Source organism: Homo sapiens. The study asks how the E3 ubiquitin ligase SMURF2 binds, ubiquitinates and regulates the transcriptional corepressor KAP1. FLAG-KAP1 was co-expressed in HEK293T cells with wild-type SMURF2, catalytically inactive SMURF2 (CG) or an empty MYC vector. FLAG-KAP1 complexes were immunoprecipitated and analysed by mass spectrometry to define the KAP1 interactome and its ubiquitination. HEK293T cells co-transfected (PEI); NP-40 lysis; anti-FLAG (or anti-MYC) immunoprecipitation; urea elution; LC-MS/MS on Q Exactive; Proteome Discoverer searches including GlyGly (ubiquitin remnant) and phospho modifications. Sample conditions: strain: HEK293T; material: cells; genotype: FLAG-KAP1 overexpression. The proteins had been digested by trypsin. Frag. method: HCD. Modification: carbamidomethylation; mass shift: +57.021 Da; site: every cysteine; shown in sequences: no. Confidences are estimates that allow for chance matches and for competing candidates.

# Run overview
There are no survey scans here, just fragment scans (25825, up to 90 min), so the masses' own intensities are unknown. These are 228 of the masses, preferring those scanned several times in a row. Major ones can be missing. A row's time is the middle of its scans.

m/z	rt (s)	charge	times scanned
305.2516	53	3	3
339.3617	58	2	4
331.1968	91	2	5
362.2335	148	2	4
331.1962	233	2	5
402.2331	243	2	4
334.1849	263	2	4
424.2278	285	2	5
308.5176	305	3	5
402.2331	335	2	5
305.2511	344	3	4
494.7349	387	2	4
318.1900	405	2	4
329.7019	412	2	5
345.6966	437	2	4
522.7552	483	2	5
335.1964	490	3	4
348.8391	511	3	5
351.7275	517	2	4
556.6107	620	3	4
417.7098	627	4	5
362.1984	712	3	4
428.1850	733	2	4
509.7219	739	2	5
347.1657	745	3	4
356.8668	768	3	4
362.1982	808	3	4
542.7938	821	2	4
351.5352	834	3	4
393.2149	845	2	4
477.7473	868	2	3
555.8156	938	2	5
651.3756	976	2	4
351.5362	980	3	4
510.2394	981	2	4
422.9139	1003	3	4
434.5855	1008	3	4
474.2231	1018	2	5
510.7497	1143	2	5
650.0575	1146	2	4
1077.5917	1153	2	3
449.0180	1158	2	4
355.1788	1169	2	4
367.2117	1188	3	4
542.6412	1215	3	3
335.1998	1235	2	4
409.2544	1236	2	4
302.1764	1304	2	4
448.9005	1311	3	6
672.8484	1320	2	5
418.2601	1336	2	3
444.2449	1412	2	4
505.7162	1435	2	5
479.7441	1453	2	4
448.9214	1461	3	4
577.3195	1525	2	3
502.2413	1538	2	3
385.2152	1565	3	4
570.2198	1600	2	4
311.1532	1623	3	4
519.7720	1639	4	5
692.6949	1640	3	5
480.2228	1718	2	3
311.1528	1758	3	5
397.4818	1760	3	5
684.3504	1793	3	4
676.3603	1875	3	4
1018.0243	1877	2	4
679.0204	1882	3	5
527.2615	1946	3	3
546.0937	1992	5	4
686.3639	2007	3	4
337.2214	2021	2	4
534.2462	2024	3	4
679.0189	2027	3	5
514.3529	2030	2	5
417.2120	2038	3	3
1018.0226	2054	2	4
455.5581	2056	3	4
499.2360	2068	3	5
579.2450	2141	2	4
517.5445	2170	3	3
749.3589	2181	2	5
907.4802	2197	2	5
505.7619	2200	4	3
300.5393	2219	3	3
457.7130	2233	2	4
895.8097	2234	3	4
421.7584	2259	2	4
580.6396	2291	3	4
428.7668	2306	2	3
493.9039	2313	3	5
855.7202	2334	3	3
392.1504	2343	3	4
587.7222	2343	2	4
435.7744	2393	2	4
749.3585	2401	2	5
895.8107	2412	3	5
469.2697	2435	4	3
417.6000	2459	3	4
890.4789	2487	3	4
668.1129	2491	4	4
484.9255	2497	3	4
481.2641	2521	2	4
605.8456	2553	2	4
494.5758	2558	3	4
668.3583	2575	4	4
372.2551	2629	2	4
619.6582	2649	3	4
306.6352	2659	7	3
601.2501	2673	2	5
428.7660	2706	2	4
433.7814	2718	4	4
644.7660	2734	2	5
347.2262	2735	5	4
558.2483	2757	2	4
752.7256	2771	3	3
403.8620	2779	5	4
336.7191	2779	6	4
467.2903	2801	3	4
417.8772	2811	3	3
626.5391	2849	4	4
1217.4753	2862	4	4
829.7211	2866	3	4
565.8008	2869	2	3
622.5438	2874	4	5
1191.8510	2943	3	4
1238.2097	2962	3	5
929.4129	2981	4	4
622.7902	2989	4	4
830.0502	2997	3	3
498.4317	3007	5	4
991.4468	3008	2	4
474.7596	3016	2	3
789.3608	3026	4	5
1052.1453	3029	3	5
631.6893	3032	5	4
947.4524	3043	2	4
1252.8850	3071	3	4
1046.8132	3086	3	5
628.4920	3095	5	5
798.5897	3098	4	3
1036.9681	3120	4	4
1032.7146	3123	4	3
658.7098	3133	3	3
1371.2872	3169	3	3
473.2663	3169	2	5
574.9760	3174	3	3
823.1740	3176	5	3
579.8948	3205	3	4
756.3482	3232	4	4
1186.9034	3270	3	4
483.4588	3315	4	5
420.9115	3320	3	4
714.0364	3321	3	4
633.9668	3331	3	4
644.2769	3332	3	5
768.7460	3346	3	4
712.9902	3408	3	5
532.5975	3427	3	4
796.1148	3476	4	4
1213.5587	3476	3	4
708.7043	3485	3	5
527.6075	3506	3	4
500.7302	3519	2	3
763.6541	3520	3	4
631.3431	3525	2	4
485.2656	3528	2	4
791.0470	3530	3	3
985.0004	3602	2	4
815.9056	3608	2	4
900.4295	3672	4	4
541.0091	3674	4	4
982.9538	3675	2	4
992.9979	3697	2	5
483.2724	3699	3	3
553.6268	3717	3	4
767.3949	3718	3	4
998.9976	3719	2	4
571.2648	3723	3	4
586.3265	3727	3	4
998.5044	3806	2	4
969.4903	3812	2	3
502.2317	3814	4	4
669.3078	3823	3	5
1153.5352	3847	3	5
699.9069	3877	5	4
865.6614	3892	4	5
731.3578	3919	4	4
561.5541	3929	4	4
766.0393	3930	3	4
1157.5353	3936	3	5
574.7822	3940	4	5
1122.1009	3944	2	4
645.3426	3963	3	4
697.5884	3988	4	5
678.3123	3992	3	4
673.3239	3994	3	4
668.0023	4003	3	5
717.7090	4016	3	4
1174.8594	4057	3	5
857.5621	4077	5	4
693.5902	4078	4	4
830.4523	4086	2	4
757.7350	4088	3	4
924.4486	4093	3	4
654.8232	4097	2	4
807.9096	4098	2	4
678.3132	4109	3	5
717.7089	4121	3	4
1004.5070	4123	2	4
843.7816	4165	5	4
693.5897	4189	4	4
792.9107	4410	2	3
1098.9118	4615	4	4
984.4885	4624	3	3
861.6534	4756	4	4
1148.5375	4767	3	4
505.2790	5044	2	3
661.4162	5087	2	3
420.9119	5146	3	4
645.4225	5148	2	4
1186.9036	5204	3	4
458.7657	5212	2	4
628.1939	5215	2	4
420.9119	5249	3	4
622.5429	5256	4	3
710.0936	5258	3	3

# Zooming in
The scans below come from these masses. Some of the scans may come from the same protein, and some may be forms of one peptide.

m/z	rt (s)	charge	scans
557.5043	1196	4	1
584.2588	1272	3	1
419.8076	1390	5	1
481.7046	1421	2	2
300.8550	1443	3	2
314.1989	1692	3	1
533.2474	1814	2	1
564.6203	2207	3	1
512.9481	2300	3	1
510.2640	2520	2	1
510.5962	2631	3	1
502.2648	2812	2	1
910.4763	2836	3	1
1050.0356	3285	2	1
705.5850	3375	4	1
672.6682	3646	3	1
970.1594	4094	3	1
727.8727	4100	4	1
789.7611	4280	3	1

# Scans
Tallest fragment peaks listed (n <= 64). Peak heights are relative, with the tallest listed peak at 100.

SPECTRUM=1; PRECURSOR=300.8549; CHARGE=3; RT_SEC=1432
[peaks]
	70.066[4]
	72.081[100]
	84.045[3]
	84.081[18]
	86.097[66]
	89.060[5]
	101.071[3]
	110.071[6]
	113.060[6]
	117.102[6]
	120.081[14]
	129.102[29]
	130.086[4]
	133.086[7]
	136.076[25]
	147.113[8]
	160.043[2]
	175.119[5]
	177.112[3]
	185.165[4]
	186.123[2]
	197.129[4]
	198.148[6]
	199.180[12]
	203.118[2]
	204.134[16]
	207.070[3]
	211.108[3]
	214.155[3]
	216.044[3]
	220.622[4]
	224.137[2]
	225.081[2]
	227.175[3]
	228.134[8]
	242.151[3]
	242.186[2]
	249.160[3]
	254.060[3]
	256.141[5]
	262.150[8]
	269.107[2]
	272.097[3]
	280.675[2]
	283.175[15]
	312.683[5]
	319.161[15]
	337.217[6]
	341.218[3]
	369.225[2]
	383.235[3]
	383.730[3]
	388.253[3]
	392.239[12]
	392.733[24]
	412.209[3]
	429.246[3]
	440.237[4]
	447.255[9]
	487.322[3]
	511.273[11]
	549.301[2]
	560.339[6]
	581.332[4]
Top hit: not identified

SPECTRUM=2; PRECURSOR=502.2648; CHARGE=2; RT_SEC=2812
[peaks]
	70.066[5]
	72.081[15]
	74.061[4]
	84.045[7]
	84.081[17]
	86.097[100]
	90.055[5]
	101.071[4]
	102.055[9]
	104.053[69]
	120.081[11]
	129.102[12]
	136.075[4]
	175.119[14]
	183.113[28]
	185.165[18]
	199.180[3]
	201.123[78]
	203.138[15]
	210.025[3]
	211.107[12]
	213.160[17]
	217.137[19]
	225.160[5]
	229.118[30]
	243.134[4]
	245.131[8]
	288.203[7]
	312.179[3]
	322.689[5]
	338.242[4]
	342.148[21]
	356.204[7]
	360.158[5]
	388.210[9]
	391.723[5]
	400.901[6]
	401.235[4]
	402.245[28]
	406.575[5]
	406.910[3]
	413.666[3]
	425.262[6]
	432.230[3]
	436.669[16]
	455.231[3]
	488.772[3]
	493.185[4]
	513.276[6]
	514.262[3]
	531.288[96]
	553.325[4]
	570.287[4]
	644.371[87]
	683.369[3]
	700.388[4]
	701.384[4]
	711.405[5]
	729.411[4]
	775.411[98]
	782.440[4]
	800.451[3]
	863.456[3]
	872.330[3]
Top hit: EVMLENLR - very high
From: Zinc finger protein 589 (ZNF589, Q86UQ0)
Fragment annotation: y1 = 175.119, y2 = 288.203, y3 = 402.245, y4 = 531.288, y5 = 644.371, y5++ = 322.689, y6 = 775.411, y6++ = 388.210, b2 = 229.118, b3 = 360.158, y4-H2O = 513.276, y4-NH3 = 514.262, b2-H2O = 211.107, b3-H2O = 342.148, b4-H2O = 455.231, a1 = 102.055, a2 = 201.123, int. ML-CO = 217.137, int. LE = 243.134, int. ML = 245.131, imm V = 72.081, imm E-H2O = 84.045, imm L/I = 86.097, imm M = 104.053

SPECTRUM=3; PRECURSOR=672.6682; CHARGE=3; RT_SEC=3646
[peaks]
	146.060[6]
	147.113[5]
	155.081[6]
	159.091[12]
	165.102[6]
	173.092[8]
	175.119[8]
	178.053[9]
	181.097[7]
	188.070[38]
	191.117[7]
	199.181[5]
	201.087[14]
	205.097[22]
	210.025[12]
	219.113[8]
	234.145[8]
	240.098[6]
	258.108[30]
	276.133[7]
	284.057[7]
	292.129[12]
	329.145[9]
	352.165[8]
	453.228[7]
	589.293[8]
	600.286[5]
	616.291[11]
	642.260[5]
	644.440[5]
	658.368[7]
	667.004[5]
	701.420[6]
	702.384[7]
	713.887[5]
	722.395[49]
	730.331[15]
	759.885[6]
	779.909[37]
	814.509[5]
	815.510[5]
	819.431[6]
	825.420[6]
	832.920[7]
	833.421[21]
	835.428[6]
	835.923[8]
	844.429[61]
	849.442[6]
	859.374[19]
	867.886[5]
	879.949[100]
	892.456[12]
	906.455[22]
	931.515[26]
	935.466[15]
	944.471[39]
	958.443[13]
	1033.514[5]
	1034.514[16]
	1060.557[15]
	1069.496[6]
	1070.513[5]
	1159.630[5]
Top hit: GAEAEDQRVEGGVRPLFW - very high
From: Zinc finger protein 589 (ZNF589, Q86UQ0)
Fragment annotation: y1 = 205.097, y2 = 352.165, y8 = 931.515, y9 = 1060.557, y10 = 1159.630, y11++ = 658.368, y12++ = 722.395, y13++ = 779.909, y14++ = 844.429, y15++ = 879.949, y16++ = 944.471, b3 = 258.108, b4 = 329.145, b16++ = 832.920, b17++ = 906.455, y12-NH3++ = 713.887, y14-H2O++ = 835.428, y14-NH3++ = 835.923, y16-H2O++ = 935.466, b3-H2O = 240.098, int. AE-CO = 173.092, int. AE = 201.087, imm W = 159.091

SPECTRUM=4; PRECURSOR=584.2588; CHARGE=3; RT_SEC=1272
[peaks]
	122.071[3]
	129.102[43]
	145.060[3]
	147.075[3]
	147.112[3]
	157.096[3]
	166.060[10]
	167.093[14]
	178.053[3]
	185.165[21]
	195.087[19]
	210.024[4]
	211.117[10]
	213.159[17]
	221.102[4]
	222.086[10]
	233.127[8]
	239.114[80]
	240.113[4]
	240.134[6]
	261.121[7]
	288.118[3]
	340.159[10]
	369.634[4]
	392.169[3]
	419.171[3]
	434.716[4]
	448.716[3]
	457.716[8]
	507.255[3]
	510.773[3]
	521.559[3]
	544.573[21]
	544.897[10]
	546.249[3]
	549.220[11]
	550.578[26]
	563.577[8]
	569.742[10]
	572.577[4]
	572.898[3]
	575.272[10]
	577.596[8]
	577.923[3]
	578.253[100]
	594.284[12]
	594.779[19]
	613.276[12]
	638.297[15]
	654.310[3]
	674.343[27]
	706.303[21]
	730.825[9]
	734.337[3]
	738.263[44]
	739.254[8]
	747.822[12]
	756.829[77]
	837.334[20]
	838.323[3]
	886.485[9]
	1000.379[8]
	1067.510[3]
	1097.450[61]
Top hit: THTGEKPYVCGECGR - very high
From: Zinc finger protein 589 (ZNF589, Q86UQ0)
Fragment annotation: y3 = 392.169, y6 = 738.263, y6++ = 369.634, y7 = 837.334, y7++ = 419.171, y8 = 1000.379, y9 = 1097.450, y9++ = 549.220, y10++ = 613.276, y12++ = 706.303, y13++ = 756.829, y14+++ = 550.578, b2 = 239.114, b3 = 340.159, b6 = 654.310, b8++ = 457.716, b9++ = 507.255, y13-H2O++ = 747.822, b2-H2O = 221.102, b7-NH3 = 734.337, b8-H2O++ = 448.716, a2 = 211.117, precursor-H2O+++ = 578.253, int. PY-CO = 233.127, int. PY = 261.121, int. TGE = 288.118

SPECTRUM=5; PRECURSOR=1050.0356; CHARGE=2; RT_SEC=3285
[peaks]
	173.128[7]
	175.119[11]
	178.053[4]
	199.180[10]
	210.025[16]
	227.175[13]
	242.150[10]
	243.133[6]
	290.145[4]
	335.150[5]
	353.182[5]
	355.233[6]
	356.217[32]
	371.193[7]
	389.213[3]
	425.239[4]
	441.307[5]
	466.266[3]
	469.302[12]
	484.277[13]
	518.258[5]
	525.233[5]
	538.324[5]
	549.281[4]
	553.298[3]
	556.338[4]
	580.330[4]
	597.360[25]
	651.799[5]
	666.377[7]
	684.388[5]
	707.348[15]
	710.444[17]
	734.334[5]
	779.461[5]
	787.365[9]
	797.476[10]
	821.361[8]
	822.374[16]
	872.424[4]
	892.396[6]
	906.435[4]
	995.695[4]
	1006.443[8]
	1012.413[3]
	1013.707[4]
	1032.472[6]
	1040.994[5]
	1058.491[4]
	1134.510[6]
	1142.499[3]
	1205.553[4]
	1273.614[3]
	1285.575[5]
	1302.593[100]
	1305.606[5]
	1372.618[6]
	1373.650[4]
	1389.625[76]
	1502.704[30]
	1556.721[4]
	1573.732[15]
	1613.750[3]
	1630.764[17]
Top hit: ILEIQLSPAQNASSEEVDR - very high
From: Zinc finger protein 589 (ZNF589, Q86UQ0)
Fragment annotation: y1 = 175.119, y2 = 290.145, y3 = 389.213, y4 = 518.258, y6 = 734.334, y7 = 821.361, y8 = 892.396, y9 = 1006.443, y10 = 1134.510, y12 = 1302.593, y12++ = 651.799, y13 = 1389.625, y14 = 1502.704, y15 = 1630.764, y16++ = 872.424, b2 = 227.175, b3 = 356.217, b4 = 469.302, b5 = 597.360, b6 = 710.444, b7 = 797.476, y12-NH3 = 1285.575, y15-NH3 = 1613.750, b5-NH3 = 580.330, b7-H2O = 779.461, a2 = 199.180, a4 = 441.307, int. IQ = 242.150, int. LE = 243.133, int. EIQ-H2O = 353.182, int. IQL = 355.233, int. EIQ = 371.193, int. LEIQ = 484.277

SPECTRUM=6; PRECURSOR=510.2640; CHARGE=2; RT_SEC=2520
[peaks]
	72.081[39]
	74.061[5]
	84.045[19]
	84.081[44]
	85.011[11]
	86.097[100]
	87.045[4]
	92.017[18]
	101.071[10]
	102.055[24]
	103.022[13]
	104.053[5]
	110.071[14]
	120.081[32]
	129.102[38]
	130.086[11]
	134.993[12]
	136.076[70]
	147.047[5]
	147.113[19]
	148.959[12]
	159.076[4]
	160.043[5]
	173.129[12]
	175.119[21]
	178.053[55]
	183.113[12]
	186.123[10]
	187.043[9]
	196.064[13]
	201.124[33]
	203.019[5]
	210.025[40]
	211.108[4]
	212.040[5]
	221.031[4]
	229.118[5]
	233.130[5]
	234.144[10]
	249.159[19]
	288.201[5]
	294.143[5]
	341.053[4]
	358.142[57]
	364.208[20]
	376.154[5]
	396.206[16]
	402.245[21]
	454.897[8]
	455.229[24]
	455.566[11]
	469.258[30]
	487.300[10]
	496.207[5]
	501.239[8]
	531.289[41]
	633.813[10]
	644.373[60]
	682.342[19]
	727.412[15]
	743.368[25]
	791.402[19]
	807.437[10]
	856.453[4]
Against scan 2, the neutral mass is about 16.00 Da heavier. The peaks in common include that scan's b2, y1, y2, y3, y4 and y5. Shifted by that mass, divided by the ion's charge: that scan's b3 to 376.154, y6 to 791.402, y6++ to 396.206.
Top hit: EVM[+15.9949]LENLR - very high
From: Zinc finger protein 589 (ZNF589, Q86UQ0)
Fragment annotation: y1 = 175.119, y2 = 288.201, y3 = 402.245, y4 = 531.289, y5 = 644.373, y6 = 791.402, y6++ = 396.206, b2 = 229.118, b3 = 376.154, y6-CH4SO = 727.412, y6-CH4SO++ = 364.208, b2-H2O = 211.108, b3-H2O = 358.142, a1 = 102.055, a2 = 201.124, imm V = 72.081, imm E-H2O = 84.045, imm L/I = 86.097, imm M = 104.053

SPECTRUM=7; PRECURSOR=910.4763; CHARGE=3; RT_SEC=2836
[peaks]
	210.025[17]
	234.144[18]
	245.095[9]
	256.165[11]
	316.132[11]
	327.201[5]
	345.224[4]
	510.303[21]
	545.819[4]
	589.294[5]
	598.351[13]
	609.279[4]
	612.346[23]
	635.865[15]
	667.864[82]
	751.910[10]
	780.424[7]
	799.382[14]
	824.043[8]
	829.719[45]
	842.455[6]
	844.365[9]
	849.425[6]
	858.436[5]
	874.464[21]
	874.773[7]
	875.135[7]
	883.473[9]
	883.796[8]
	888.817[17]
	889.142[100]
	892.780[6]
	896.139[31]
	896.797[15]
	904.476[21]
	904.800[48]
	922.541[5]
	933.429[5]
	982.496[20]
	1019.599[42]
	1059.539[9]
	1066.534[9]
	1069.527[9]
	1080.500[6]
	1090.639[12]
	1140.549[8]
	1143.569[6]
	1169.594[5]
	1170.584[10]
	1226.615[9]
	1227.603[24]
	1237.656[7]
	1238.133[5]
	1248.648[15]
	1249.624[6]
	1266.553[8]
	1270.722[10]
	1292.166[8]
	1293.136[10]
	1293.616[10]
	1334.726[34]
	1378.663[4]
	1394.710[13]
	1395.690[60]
Top hit: unidentified

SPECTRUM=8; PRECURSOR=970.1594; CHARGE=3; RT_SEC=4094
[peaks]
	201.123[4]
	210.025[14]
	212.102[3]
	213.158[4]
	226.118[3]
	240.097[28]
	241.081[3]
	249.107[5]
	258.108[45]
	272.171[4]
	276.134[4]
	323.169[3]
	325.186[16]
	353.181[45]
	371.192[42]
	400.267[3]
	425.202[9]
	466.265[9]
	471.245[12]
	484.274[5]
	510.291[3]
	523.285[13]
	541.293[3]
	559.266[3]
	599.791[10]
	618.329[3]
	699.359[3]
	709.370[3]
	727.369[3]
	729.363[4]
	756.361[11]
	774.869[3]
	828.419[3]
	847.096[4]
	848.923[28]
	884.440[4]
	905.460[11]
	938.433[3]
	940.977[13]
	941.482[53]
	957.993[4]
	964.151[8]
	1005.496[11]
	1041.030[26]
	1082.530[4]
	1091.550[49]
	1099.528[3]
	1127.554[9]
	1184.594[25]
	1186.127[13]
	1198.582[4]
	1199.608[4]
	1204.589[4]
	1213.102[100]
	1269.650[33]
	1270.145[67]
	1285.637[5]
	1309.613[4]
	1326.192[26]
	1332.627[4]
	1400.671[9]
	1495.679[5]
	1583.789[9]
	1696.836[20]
Top hit: EQLLGWTAEALPAKDSAWPWEEKPR - very high
From: Zinc finger protein 589 (ZNF589, Q86UQ0)
Fragment annotation: y2 = 272.171, y3 = 400.267, y7 = 941.482, y7++ = 471.245, y8 = 1127.554, y9 = 1198.582, y10 = 1285.637, y11 = 1400.671, y14 = 1696.836, y14++ = 848.923, y15++ = 905.460, y16++ = 940.977, y17++ = 1005.496, y18++ = 1041.030, y19++ = 1091.550, y20++ = 1184.594, y21++ = 1213.102, y22++ = 1269.650, y23++ = 1326.192, b2 = 258.108, b3 = 371.192, b4 = 484.274, b5 = 541.293, b6 = 727.369, b7 = 828.419, b10 = 1099.528, y12-NH3++ = 756.361, y21-NH3++ = 1204.589, b2-H2O = 240.097, b2-NH3 = 241.081, b3-H2O = 353.181, b4-H2O = 466.265, b5-H2O = 523.285, b6-H2O = 709.370, b10-NH3 = 1082.530, precursor-H2O+++ = 964.151, y22++ M+1 = 1270.145

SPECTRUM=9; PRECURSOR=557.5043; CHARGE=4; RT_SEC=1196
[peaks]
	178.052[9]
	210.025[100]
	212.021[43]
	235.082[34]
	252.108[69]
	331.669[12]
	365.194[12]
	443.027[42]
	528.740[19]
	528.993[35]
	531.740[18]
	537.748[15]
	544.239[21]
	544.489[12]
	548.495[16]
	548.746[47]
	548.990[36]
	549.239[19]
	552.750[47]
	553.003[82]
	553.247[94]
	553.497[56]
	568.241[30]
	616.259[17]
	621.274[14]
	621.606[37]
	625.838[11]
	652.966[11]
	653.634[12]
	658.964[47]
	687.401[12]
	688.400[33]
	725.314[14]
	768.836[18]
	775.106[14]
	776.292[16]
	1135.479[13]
Top hit: NHLSTHSGEKPYVCSHCGR via the M+1 peak - high
From: Zinc finger protein 589 (ZNF589, Q86UQ0)
Fragment annotation: y5 = 616.259, y6 = 776.292, y9 = 1135.479, y9++ = 568.241, y12++ = 725.314, y13++ = 768.836, y16+++ = 621.274, y17+++ = 658.964, y18++++ = 528.740, b2 = 252.108, b3 = 365.194, b2-NH3 = 235.082, b10-NH3++ = 537.748, precursor-H2O++++ = 552.750, precursor-NH3++++ = 553.003, y18++++ M+1 = 528.993, y16+++ M+1 = 621.606

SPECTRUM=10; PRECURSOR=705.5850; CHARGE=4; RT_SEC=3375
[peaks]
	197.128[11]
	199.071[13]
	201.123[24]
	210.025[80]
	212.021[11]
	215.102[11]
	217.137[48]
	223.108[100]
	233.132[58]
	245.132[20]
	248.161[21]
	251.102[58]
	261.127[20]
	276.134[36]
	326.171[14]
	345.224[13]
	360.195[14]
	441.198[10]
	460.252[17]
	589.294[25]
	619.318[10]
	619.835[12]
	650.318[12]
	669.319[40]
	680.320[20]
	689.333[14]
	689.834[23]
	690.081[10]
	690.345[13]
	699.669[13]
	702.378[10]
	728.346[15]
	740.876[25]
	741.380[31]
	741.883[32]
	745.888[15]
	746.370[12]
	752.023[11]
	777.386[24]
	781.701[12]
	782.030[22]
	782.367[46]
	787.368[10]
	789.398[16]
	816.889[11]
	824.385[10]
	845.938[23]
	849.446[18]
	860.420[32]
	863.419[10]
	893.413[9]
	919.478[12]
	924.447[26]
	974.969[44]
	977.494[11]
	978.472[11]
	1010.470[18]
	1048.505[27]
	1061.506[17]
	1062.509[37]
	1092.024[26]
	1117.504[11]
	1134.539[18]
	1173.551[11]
Top hit: SYVDTASFTQSCIVHVSEKPFTCR - high
From: Zinc finger protein 211 (ZNF211, Q13398)
Fragment annotation: y5 = 680.320, y14++ = 860.420, y15++ = 924.447, y16++ = 974.969, y16+++ = 650.318, y17++ = 1048.505, y18++ = 1092.024, y18+++ = 728.346, y19+++ = 752.023, b2 = 251.102, b19-H2O++ = 1061.506, a2 = 223.108

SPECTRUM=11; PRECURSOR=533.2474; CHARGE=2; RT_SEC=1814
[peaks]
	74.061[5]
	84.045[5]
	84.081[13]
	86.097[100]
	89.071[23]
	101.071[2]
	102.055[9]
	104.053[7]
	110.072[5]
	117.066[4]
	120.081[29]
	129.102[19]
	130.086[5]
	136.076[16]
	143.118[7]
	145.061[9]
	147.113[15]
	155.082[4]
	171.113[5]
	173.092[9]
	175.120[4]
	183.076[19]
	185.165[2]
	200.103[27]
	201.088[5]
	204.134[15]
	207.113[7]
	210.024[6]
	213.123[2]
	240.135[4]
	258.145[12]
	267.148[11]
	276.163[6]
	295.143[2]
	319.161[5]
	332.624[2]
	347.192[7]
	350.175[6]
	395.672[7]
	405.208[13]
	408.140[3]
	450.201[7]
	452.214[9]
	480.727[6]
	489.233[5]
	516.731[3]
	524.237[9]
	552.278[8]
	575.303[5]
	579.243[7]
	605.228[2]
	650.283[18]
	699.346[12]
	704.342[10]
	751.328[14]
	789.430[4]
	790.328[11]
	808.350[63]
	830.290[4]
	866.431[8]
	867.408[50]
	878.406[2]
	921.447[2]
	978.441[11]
Top hit: SGLGTAEMN[+0.9840]GK - very high
From: Influenza virus NS1A-binding protein (IVNS1ABP, Q9Y6Y0)
Fragment annotation: y1 = 147.113, y2 = 204.134, y3 = 319.161, y4 = 450.201, y5 = 579.243, y6 = 650.283, y7 = 751.328, y8 = 808.350, b2 = 145.061, b3 = 258.145, y1-H2O = 129.102, y1-NH3 = 130.086, y8-H2O++ = 395.672, y9-H2O++ = 452.214, y10-H2O++ = 480.727, b3-H2O = 240.135, a2 = 117.066, precursor-H2O++ = 524.237, int. GL-CO = 143.118, int. TA-H2O = 155.082, int. GL = 171.113, int. TA = 173.092, int. AE-H2O = 183.076, int. AE = 201.088, imm T = 74.061, imm E-H2O = 84.045, imm K-NH3 = 84.081, imm L/I = 86.097, imm E = 102.055, imm M = 104.053

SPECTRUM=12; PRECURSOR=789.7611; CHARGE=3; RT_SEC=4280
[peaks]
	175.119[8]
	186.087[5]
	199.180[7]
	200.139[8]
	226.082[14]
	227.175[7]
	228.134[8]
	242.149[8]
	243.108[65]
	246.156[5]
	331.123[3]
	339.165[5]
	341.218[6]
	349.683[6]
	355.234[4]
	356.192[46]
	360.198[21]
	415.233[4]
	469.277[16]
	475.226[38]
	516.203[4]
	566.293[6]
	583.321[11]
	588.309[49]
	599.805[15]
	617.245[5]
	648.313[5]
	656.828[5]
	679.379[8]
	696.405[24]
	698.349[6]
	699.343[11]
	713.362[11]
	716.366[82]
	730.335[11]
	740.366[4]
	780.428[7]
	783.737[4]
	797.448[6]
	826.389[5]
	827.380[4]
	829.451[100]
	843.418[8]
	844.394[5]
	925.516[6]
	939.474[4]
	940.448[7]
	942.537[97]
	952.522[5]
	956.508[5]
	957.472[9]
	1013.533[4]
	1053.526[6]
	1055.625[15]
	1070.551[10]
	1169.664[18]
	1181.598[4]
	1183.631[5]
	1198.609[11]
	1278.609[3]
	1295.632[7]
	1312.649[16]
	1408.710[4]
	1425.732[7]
Top hit: NQILNLTTDNANILLQIDNAR - very high
From: Keratin, type I cytoskeletal 10 (KRT10, P13645) (or a close relative), a common contaminant
Fragment annotation: y1 = 175.119, y2 = 246.156, y3 = 360.198, y4 = 475.226, y5 = 588.309, y6 = 716.366, y7 = 829.451, y7++ = 415.233, y8 = 942.537, y9 = 1055.625, y10 = 1169.664, b2 = 243.108, b3 = 356.192, b4 = 469.277, b5 = 583.321, b6 = 696.405, b7 = 797.448, b9 = 1013.533, b11 = 1198.609, b12 = 1312.649, b13 = 1425.732, y6-NH3 = 699.343, y6-H2O++ = 349.683, y8-NH3 = 925.516, b2-NH3 = 226.082, b3-NH3 = 339.165, b5-NH3 = 566.293, b6-NH3 = 679.379, b7-NH3 = 780.428, b12-NH3 = 1295.632, b13-NH3 = 1408.710, int. NA = 186.087, int. IL-CO = 199.180, int. LN-CO = 200.139, int. IL = 227.175, int. LN = 228.134, int. QI = 242.149, int. TDN = 331.123, int. ILN = 341.218, int. QIL = 355.234

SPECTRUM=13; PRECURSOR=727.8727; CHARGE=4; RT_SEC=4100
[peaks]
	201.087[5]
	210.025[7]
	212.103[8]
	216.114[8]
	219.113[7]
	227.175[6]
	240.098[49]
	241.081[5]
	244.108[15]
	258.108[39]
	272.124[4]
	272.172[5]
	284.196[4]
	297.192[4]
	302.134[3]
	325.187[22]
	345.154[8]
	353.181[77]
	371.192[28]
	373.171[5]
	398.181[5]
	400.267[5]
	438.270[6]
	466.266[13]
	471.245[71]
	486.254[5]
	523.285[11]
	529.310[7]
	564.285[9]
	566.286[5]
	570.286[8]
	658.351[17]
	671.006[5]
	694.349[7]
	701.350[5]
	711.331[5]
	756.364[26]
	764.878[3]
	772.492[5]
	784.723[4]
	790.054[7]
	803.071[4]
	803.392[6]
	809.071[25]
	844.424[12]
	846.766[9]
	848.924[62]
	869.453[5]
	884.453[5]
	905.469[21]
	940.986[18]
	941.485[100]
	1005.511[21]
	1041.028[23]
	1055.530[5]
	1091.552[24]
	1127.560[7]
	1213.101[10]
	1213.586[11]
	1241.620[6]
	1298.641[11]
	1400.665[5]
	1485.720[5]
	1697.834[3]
The same neutral mass as scan 8, in a different charge state and at about the same time. Recurring here: that scan's y11, y14++, y15++, y16++, y17++, y18++, y19++ and y21++.
Top hit: EQLLGWTAEALPAKDSAWPWEEKPR - very high
From: Zinc finger protein 589 (ZNF589, Q86UQ0)
Fragment annotation: y2 = 272.172, y3 = 400.267, y4 = 529.310, y5 = 658.351, y6 = 844.424, y7 = 941.485, y7++ = 471.245, y8 = 1127.560, y8++ = 564.285, y11 = 1400.665, y12++ = 764.878, y14++ = 848.924, y14+++ = 566.286, y15++ = 905.469, y16++ = 940.986, y17++ = 1005.511, y18++ = 1041.028, y18+++ = 694.349, y19++ = 1091.552, y20+++ = 790.054, y21++ = 1213.101, y21+++ = 809.071, y22+++ = 846.766, y23+++ = 884.453, b2 = 258.108, b3 = 371.192, y12-NH3++ = 756.364, b2-H2O = 240.098, b2-NH3 = 241.081, b3-H2O = 353.181, b4-H2O = 466.266, b5-H2O = 523.285, int. AE = 201.087, int. GW-CO = 216.114, int. LL = 227.175, int. GW = 244.108, int. AEA = 272.124, int. LLG = 284.196, int. PAK = 297.192, int. TAE = 302.134, int. GWT = 345.154, int. TAEA = 373.171, int. PAKDSA = 570.286

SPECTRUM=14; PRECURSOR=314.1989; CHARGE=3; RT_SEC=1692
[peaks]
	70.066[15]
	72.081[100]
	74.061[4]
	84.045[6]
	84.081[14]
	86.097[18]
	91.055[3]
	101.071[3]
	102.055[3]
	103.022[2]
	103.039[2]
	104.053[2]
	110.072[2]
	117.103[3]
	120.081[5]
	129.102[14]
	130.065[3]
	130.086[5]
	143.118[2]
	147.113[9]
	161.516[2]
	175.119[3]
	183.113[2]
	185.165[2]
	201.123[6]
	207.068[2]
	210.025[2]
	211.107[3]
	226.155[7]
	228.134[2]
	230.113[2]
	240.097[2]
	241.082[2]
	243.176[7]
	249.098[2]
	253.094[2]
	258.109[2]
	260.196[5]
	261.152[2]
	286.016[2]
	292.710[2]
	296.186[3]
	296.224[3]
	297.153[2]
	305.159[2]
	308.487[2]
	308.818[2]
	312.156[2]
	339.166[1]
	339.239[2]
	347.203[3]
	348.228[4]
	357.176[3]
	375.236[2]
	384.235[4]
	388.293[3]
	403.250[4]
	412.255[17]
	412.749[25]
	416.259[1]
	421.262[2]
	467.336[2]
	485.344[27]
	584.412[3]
Top hit: VQEVPKLK - very high
From: Large ribosomal subunit protein eL18 (RPL18, Q07020)
Fragment annotation: y1 = 147.113, y1++ = 74.061, y2 = 260.196, y3 = 388.293, y4 = 485.344, y4++ = 243.176, y5 = 584.412, y5++ = 292.710, y7++ = 421.262, b2 = 228.134, b3 = 357.176, y1-H2O = 129.102, y1-NH3 = 130.086, y4-H2O = 467.336, y6-H2O++ = 348.228, y7-H2O++ = 412.255, y7-NH3++ = 412.749, b2-NH3 = 211.107, b3-H2O = 339.166, int. PK = 226.155, int. QE-CO = 230.113, int. QE-H2O = 240.097, int. QE = 258.109, int. PKL = 339.239, imm P = 70.066, imm V = 72.081, imm E-H2O = 84.045, imm K-NH3 = 84.081, imm L/I = 86.097, imm Q = 101.071, imm E = 102.055

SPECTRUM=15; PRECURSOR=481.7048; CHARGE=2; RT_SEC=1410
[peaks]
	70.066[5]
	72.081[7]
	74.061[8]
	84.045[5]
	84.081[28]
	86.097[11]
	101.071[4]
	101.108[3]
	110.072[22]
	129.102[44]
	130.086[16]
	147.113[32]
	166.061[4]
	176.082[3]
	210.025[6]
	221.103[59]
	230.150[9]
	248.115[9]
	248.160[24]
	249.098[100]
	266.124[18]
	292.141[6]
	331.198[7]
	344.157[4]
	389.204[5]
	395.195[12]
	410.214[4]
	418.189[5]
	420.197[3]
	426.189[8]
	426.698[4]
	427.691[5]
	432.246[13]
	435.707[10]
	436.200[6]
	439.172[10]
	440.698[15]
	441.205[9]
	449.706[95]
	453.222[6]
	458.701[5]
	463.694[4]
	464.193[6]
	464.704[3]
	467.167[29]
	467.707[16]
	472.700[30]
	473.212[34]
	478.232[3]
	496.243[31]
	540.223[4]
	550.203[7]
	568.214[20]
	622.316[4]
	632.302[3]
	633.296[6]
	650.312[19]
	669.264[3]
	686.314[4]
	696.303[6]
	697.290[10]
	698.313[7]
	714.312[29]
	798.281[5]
Top hit: no reliable match

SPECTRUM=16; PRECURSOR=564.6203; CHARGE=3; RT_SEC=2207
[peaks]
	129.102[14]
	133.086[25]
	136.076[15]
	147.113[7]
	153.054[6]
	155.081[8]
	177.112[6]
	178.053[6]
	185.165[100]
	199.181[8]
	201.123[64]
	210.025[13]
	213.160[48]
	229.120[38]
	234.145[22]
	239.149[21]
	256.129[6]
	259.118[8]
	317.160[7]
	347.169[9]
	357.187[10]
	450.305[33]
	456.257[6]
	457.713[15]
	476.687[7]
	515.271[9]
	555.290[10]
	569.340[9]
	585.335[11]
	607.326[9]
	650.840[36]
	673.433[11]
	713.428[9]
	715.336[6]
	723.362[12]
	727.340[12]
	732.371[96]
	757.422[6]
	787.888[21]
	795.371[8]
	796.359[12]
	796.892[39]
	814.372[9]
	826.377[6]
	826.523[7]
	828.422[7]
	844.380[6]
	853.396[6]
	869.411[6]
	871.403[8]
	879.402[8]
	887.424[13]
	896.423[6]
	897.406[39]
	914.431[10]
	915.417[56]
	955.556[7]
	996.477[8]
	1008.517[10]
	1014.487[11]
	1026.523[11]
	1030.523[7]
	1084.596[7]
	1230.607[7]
Top hit: VEYSEEELKTHISK - very high
From: X-ray repair cross-complementing protein 6 (XRCC6, P12956)
Fragment annotation: y1 = 147.113, y2 = 234.145, y5 = 585.335, y6 = 713.428, y8 = 955.556, y9 = 1084.596, y10++ = 607.326, y11++ = 650.840, y12++ = 732.371, y13++ = 796.892, b2 = 229.120, y1-H2O = 129.102, y12-H2O++ = 723.362, y13-H2O++ = 787.888, a2 = 201.123, imm Y = 136.076

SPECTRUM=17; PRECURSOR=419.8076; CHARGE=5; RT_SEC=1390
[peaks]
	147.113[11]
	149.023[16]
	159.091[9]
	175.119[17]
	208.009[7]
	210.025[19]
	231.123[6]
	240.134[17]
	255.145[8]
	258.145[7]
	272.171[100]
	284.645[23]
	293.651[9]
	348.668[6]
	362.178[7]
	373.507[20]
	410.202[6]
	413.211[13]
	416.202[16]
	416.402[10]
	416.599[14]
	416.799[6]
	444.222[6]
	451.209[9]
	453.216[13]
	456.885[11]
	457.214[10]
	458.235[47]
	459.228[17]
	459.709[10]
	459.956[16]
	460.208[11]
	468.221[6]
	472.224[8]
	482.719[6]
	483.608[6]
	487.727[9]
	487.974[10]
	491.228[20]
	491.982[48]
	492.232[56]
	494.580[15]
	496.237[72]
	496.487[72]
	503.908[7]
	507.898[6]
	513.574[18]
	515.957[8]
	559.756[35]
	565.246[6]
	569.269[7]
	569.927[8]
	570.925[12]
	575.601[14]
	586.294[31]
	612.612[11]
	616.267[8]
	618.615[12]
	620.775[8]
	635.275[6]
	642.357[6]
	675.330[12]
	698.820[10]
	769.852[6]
Top hit: IKEWYEKHGNSHQGEPR - very high
From: Keratin, type I cytoskeletal 10 (KRT10, P13645) (or a close relative), a common contaminant
Fragment annotation: y1 = 175.119, y2 = 272.171, y4 = 458.235, y5 = 586.294, y5++ = 293.651, y6++ = 362.178, y9++ = 491.228, y10++ = 559.756, y10+++ = 373.507, y11+++ = 416.202, y13++ = 769.852, y13+++ = 513.574, y14+++ = 575.601, y15+++ = 618.615, b12+++ = 503.908, y2-NH3 = 255.145, y5-NH3 = 569.269, y5-H2O++ = 284.645, y9-NH3++ = 482.719, precursor-NH3^5 = 416.402, int. KE-H2O = 240.134, int. KE = 258.145, int. KEW = 444.222, imm W = 159.091, precursor-NH3^5 M+1 = 416.599, precursor-NH3^5 M+2 = 416.799

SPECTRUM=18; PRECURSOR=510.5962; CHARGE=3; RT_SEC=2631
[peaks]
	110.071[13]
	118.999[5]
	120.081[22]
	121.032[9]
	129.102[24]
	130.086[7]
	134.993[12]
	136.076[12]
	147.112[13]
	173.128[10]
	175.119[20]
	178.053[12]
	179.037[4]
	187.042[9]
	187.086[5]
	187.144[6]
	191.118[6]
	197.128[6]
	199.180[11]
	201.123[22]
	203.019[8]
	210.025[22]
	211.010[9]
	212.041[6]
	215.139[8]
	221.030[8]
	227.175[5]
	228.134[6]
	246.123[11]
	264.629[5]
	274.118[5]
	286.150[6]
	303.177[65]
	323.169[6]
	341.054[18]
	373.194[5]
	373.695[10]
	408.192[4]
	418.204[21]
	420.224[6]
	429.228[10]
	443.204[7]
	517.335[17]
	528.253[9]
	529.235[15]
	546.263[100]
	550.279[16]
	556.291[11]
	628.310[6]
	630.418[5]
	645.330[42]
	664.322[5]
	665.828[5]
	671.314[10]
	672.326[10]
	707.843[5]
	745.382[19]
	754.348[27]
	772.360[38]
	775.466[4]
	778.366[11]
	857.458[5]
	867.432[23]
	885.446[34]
Top hit: AFSHIDTLVQDQR - very high
From: Zinc finger protein 211 (ZNF211, Q13398)
Fragment annotation: y1 = 175.119, y2 = 303.177, y3 = 418.204, y4 = 546.263, y5 = 645.330, y5++ = 323.169, b4 = 443.204, b5 = 556.291, b6 = 671.314, b7 = 772.360, b8 = 885.446, y2-NH3 = 286.150, y4-H2O = 528.253, y4-NH3 = 529.235, y4-H2O++ = 264.629, y5-NH3 = 628.310, b7-H2O = 754.348, b8-H2O = 867.432, a2 = 191.118, int. TL-CO = 187.144, int. TL-H2O = 197.128, int. TL = 215.139, int. VQ = 228.134, imm H = 110.071, imm F = 120.081

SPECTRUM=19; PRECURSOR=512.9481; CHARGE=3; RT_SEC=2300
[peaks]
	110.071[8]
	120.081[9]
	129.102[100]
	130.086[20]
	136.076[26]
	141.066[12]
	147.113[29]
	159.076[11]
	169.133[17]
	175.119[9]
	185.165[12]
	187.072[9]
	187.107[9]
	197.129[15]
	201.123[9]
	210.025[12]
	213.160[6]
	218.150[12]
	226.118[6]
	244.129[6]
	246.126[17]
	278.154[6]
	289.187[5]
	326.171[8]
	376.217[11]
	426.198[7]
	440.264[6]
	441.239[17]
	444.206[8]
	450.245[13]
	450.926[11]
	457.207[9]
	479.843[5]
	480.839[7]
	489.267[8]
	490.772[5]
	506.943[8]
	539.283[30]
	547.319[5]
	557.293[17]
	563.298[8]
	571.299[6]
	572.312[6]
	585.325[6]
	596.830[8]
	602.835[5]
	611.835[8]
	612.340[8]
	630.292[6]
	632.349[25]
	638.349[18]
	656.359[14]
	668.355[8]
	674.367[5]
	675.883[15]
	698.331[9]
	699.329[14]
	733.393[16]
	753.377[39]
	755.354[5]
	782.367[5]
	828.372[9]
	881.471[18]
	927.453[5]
Top hit: ADKELVKDVYSAAK - very high
From: Influenza virus NS1A-binding protein (IVNS1ABP, Q9Y6Y0)
Fragment annotation: y1 = 147.113, y2 = 218.150, y3 = 289.187, y4 = 376.217, y5 = 539.283, y6 = 638.349, y7 = 753.377, y8 = 881.471, y8++ = 441.239, y9++ = 490.772, y10++ = 547.319, y11++ = 611.835, y12++ = 675.883, y12+++ = 450.926, y13++ = 733.393, y13+++ = 489.267, b2 = 187.072, b4 = 444.206, b5 = 557.293, b6 = 656.359, b8++ = 450.245, y1-H2O = 129.102, y1-NH3 = 130.086, y2-NH3 = 201.123, y11-H2O++ = 602.835, b4-H2O = 426.198, b10-H2O++ = 572.312, a2 = 159.076, precursor-H2O+++ = 506.943, int. LV-CO = 185.165, int. LV = 213.160, int. DK = 244.129, imm Y = 136.076, y11++ M+1 = 612.340

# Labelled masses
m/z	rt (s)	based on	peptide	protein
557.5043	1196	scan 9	NHLSTHSGEKPYVCSHCGR via the M+1 peak	ZNF589
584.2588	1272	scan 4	THTGEKPYVCGECGR	ZNF589
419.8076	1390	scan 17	IKEWYEKHGNSHQGEPR	KRT10 (or a close relative), a contaminant
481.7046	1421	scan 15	unassigned	-
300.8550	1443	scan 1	unassigned	-
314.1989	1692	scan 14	VQEVPKLK	RPL18
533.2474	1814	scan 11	SGLGTAEMN[+0.9840]GK	IVNS1ABP
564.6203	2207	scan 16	VEYSEEELKTHISK	XRCC6
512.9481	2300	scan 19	ADKELVKDVYSAAK	IVNS1ABP
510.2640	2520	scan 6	EVM[+15.9949]LENLR	ZNF589
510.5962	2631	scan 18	AFSHIDTLVQDQR	ZNF211
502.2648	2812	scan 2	EVMLENLR	ZNF589
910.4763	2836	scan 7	unassigned	-
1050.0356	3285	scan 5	ILEIQLSPAQNASSEEVDR	ZNF589
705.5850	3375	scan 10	SYVDTASFTQSCIVHVSEKPFTCR	ZNF211
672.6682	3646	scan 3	GAEAEDQRVEGGVRPLFW	ZNF589
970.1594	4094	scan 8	EQLLGWTAEALPAKDSAWPWEEKPR	ZNF589
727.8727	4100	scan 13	EQLLGWTAEALPAKDSAWPWEEKPR	ZNF589
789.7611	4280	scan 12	NQILNLTTDNANILLQIDNAR	KRT10 (or a close relative), a contaminant

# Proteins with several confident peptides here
- Scans 2, 3, 4, 5, 6, 8, 9 and 13: 6 peptides of Zinc finger protein 589 (ZNF589, Q86UQ0). These scans cover residues 6-30, 62-69, 139-156, 184-202, 269-283 and 293-311 of its 364 residues.
- Scans 10 and 18: 2 peptides of Zinc finger protein 211 (ZNF211, Q13398). These scans cover residues 165-188 and 237-249 of its 564 residues.
- Scans 11 and 19: 2 peptides of Influenza virus NS1A-binding protein (IVNS1ABP, Q9Y6Y0). These scans cover residues 97-110 and 359-369 of its 642 residues.
- Scans 12 and 17: 2 peptides of Keratin, type I cytoskeletal 10 (KRT10, P13645), a common contaminant. These scans cover residues 178-194 and 208-228 of its 584 residues.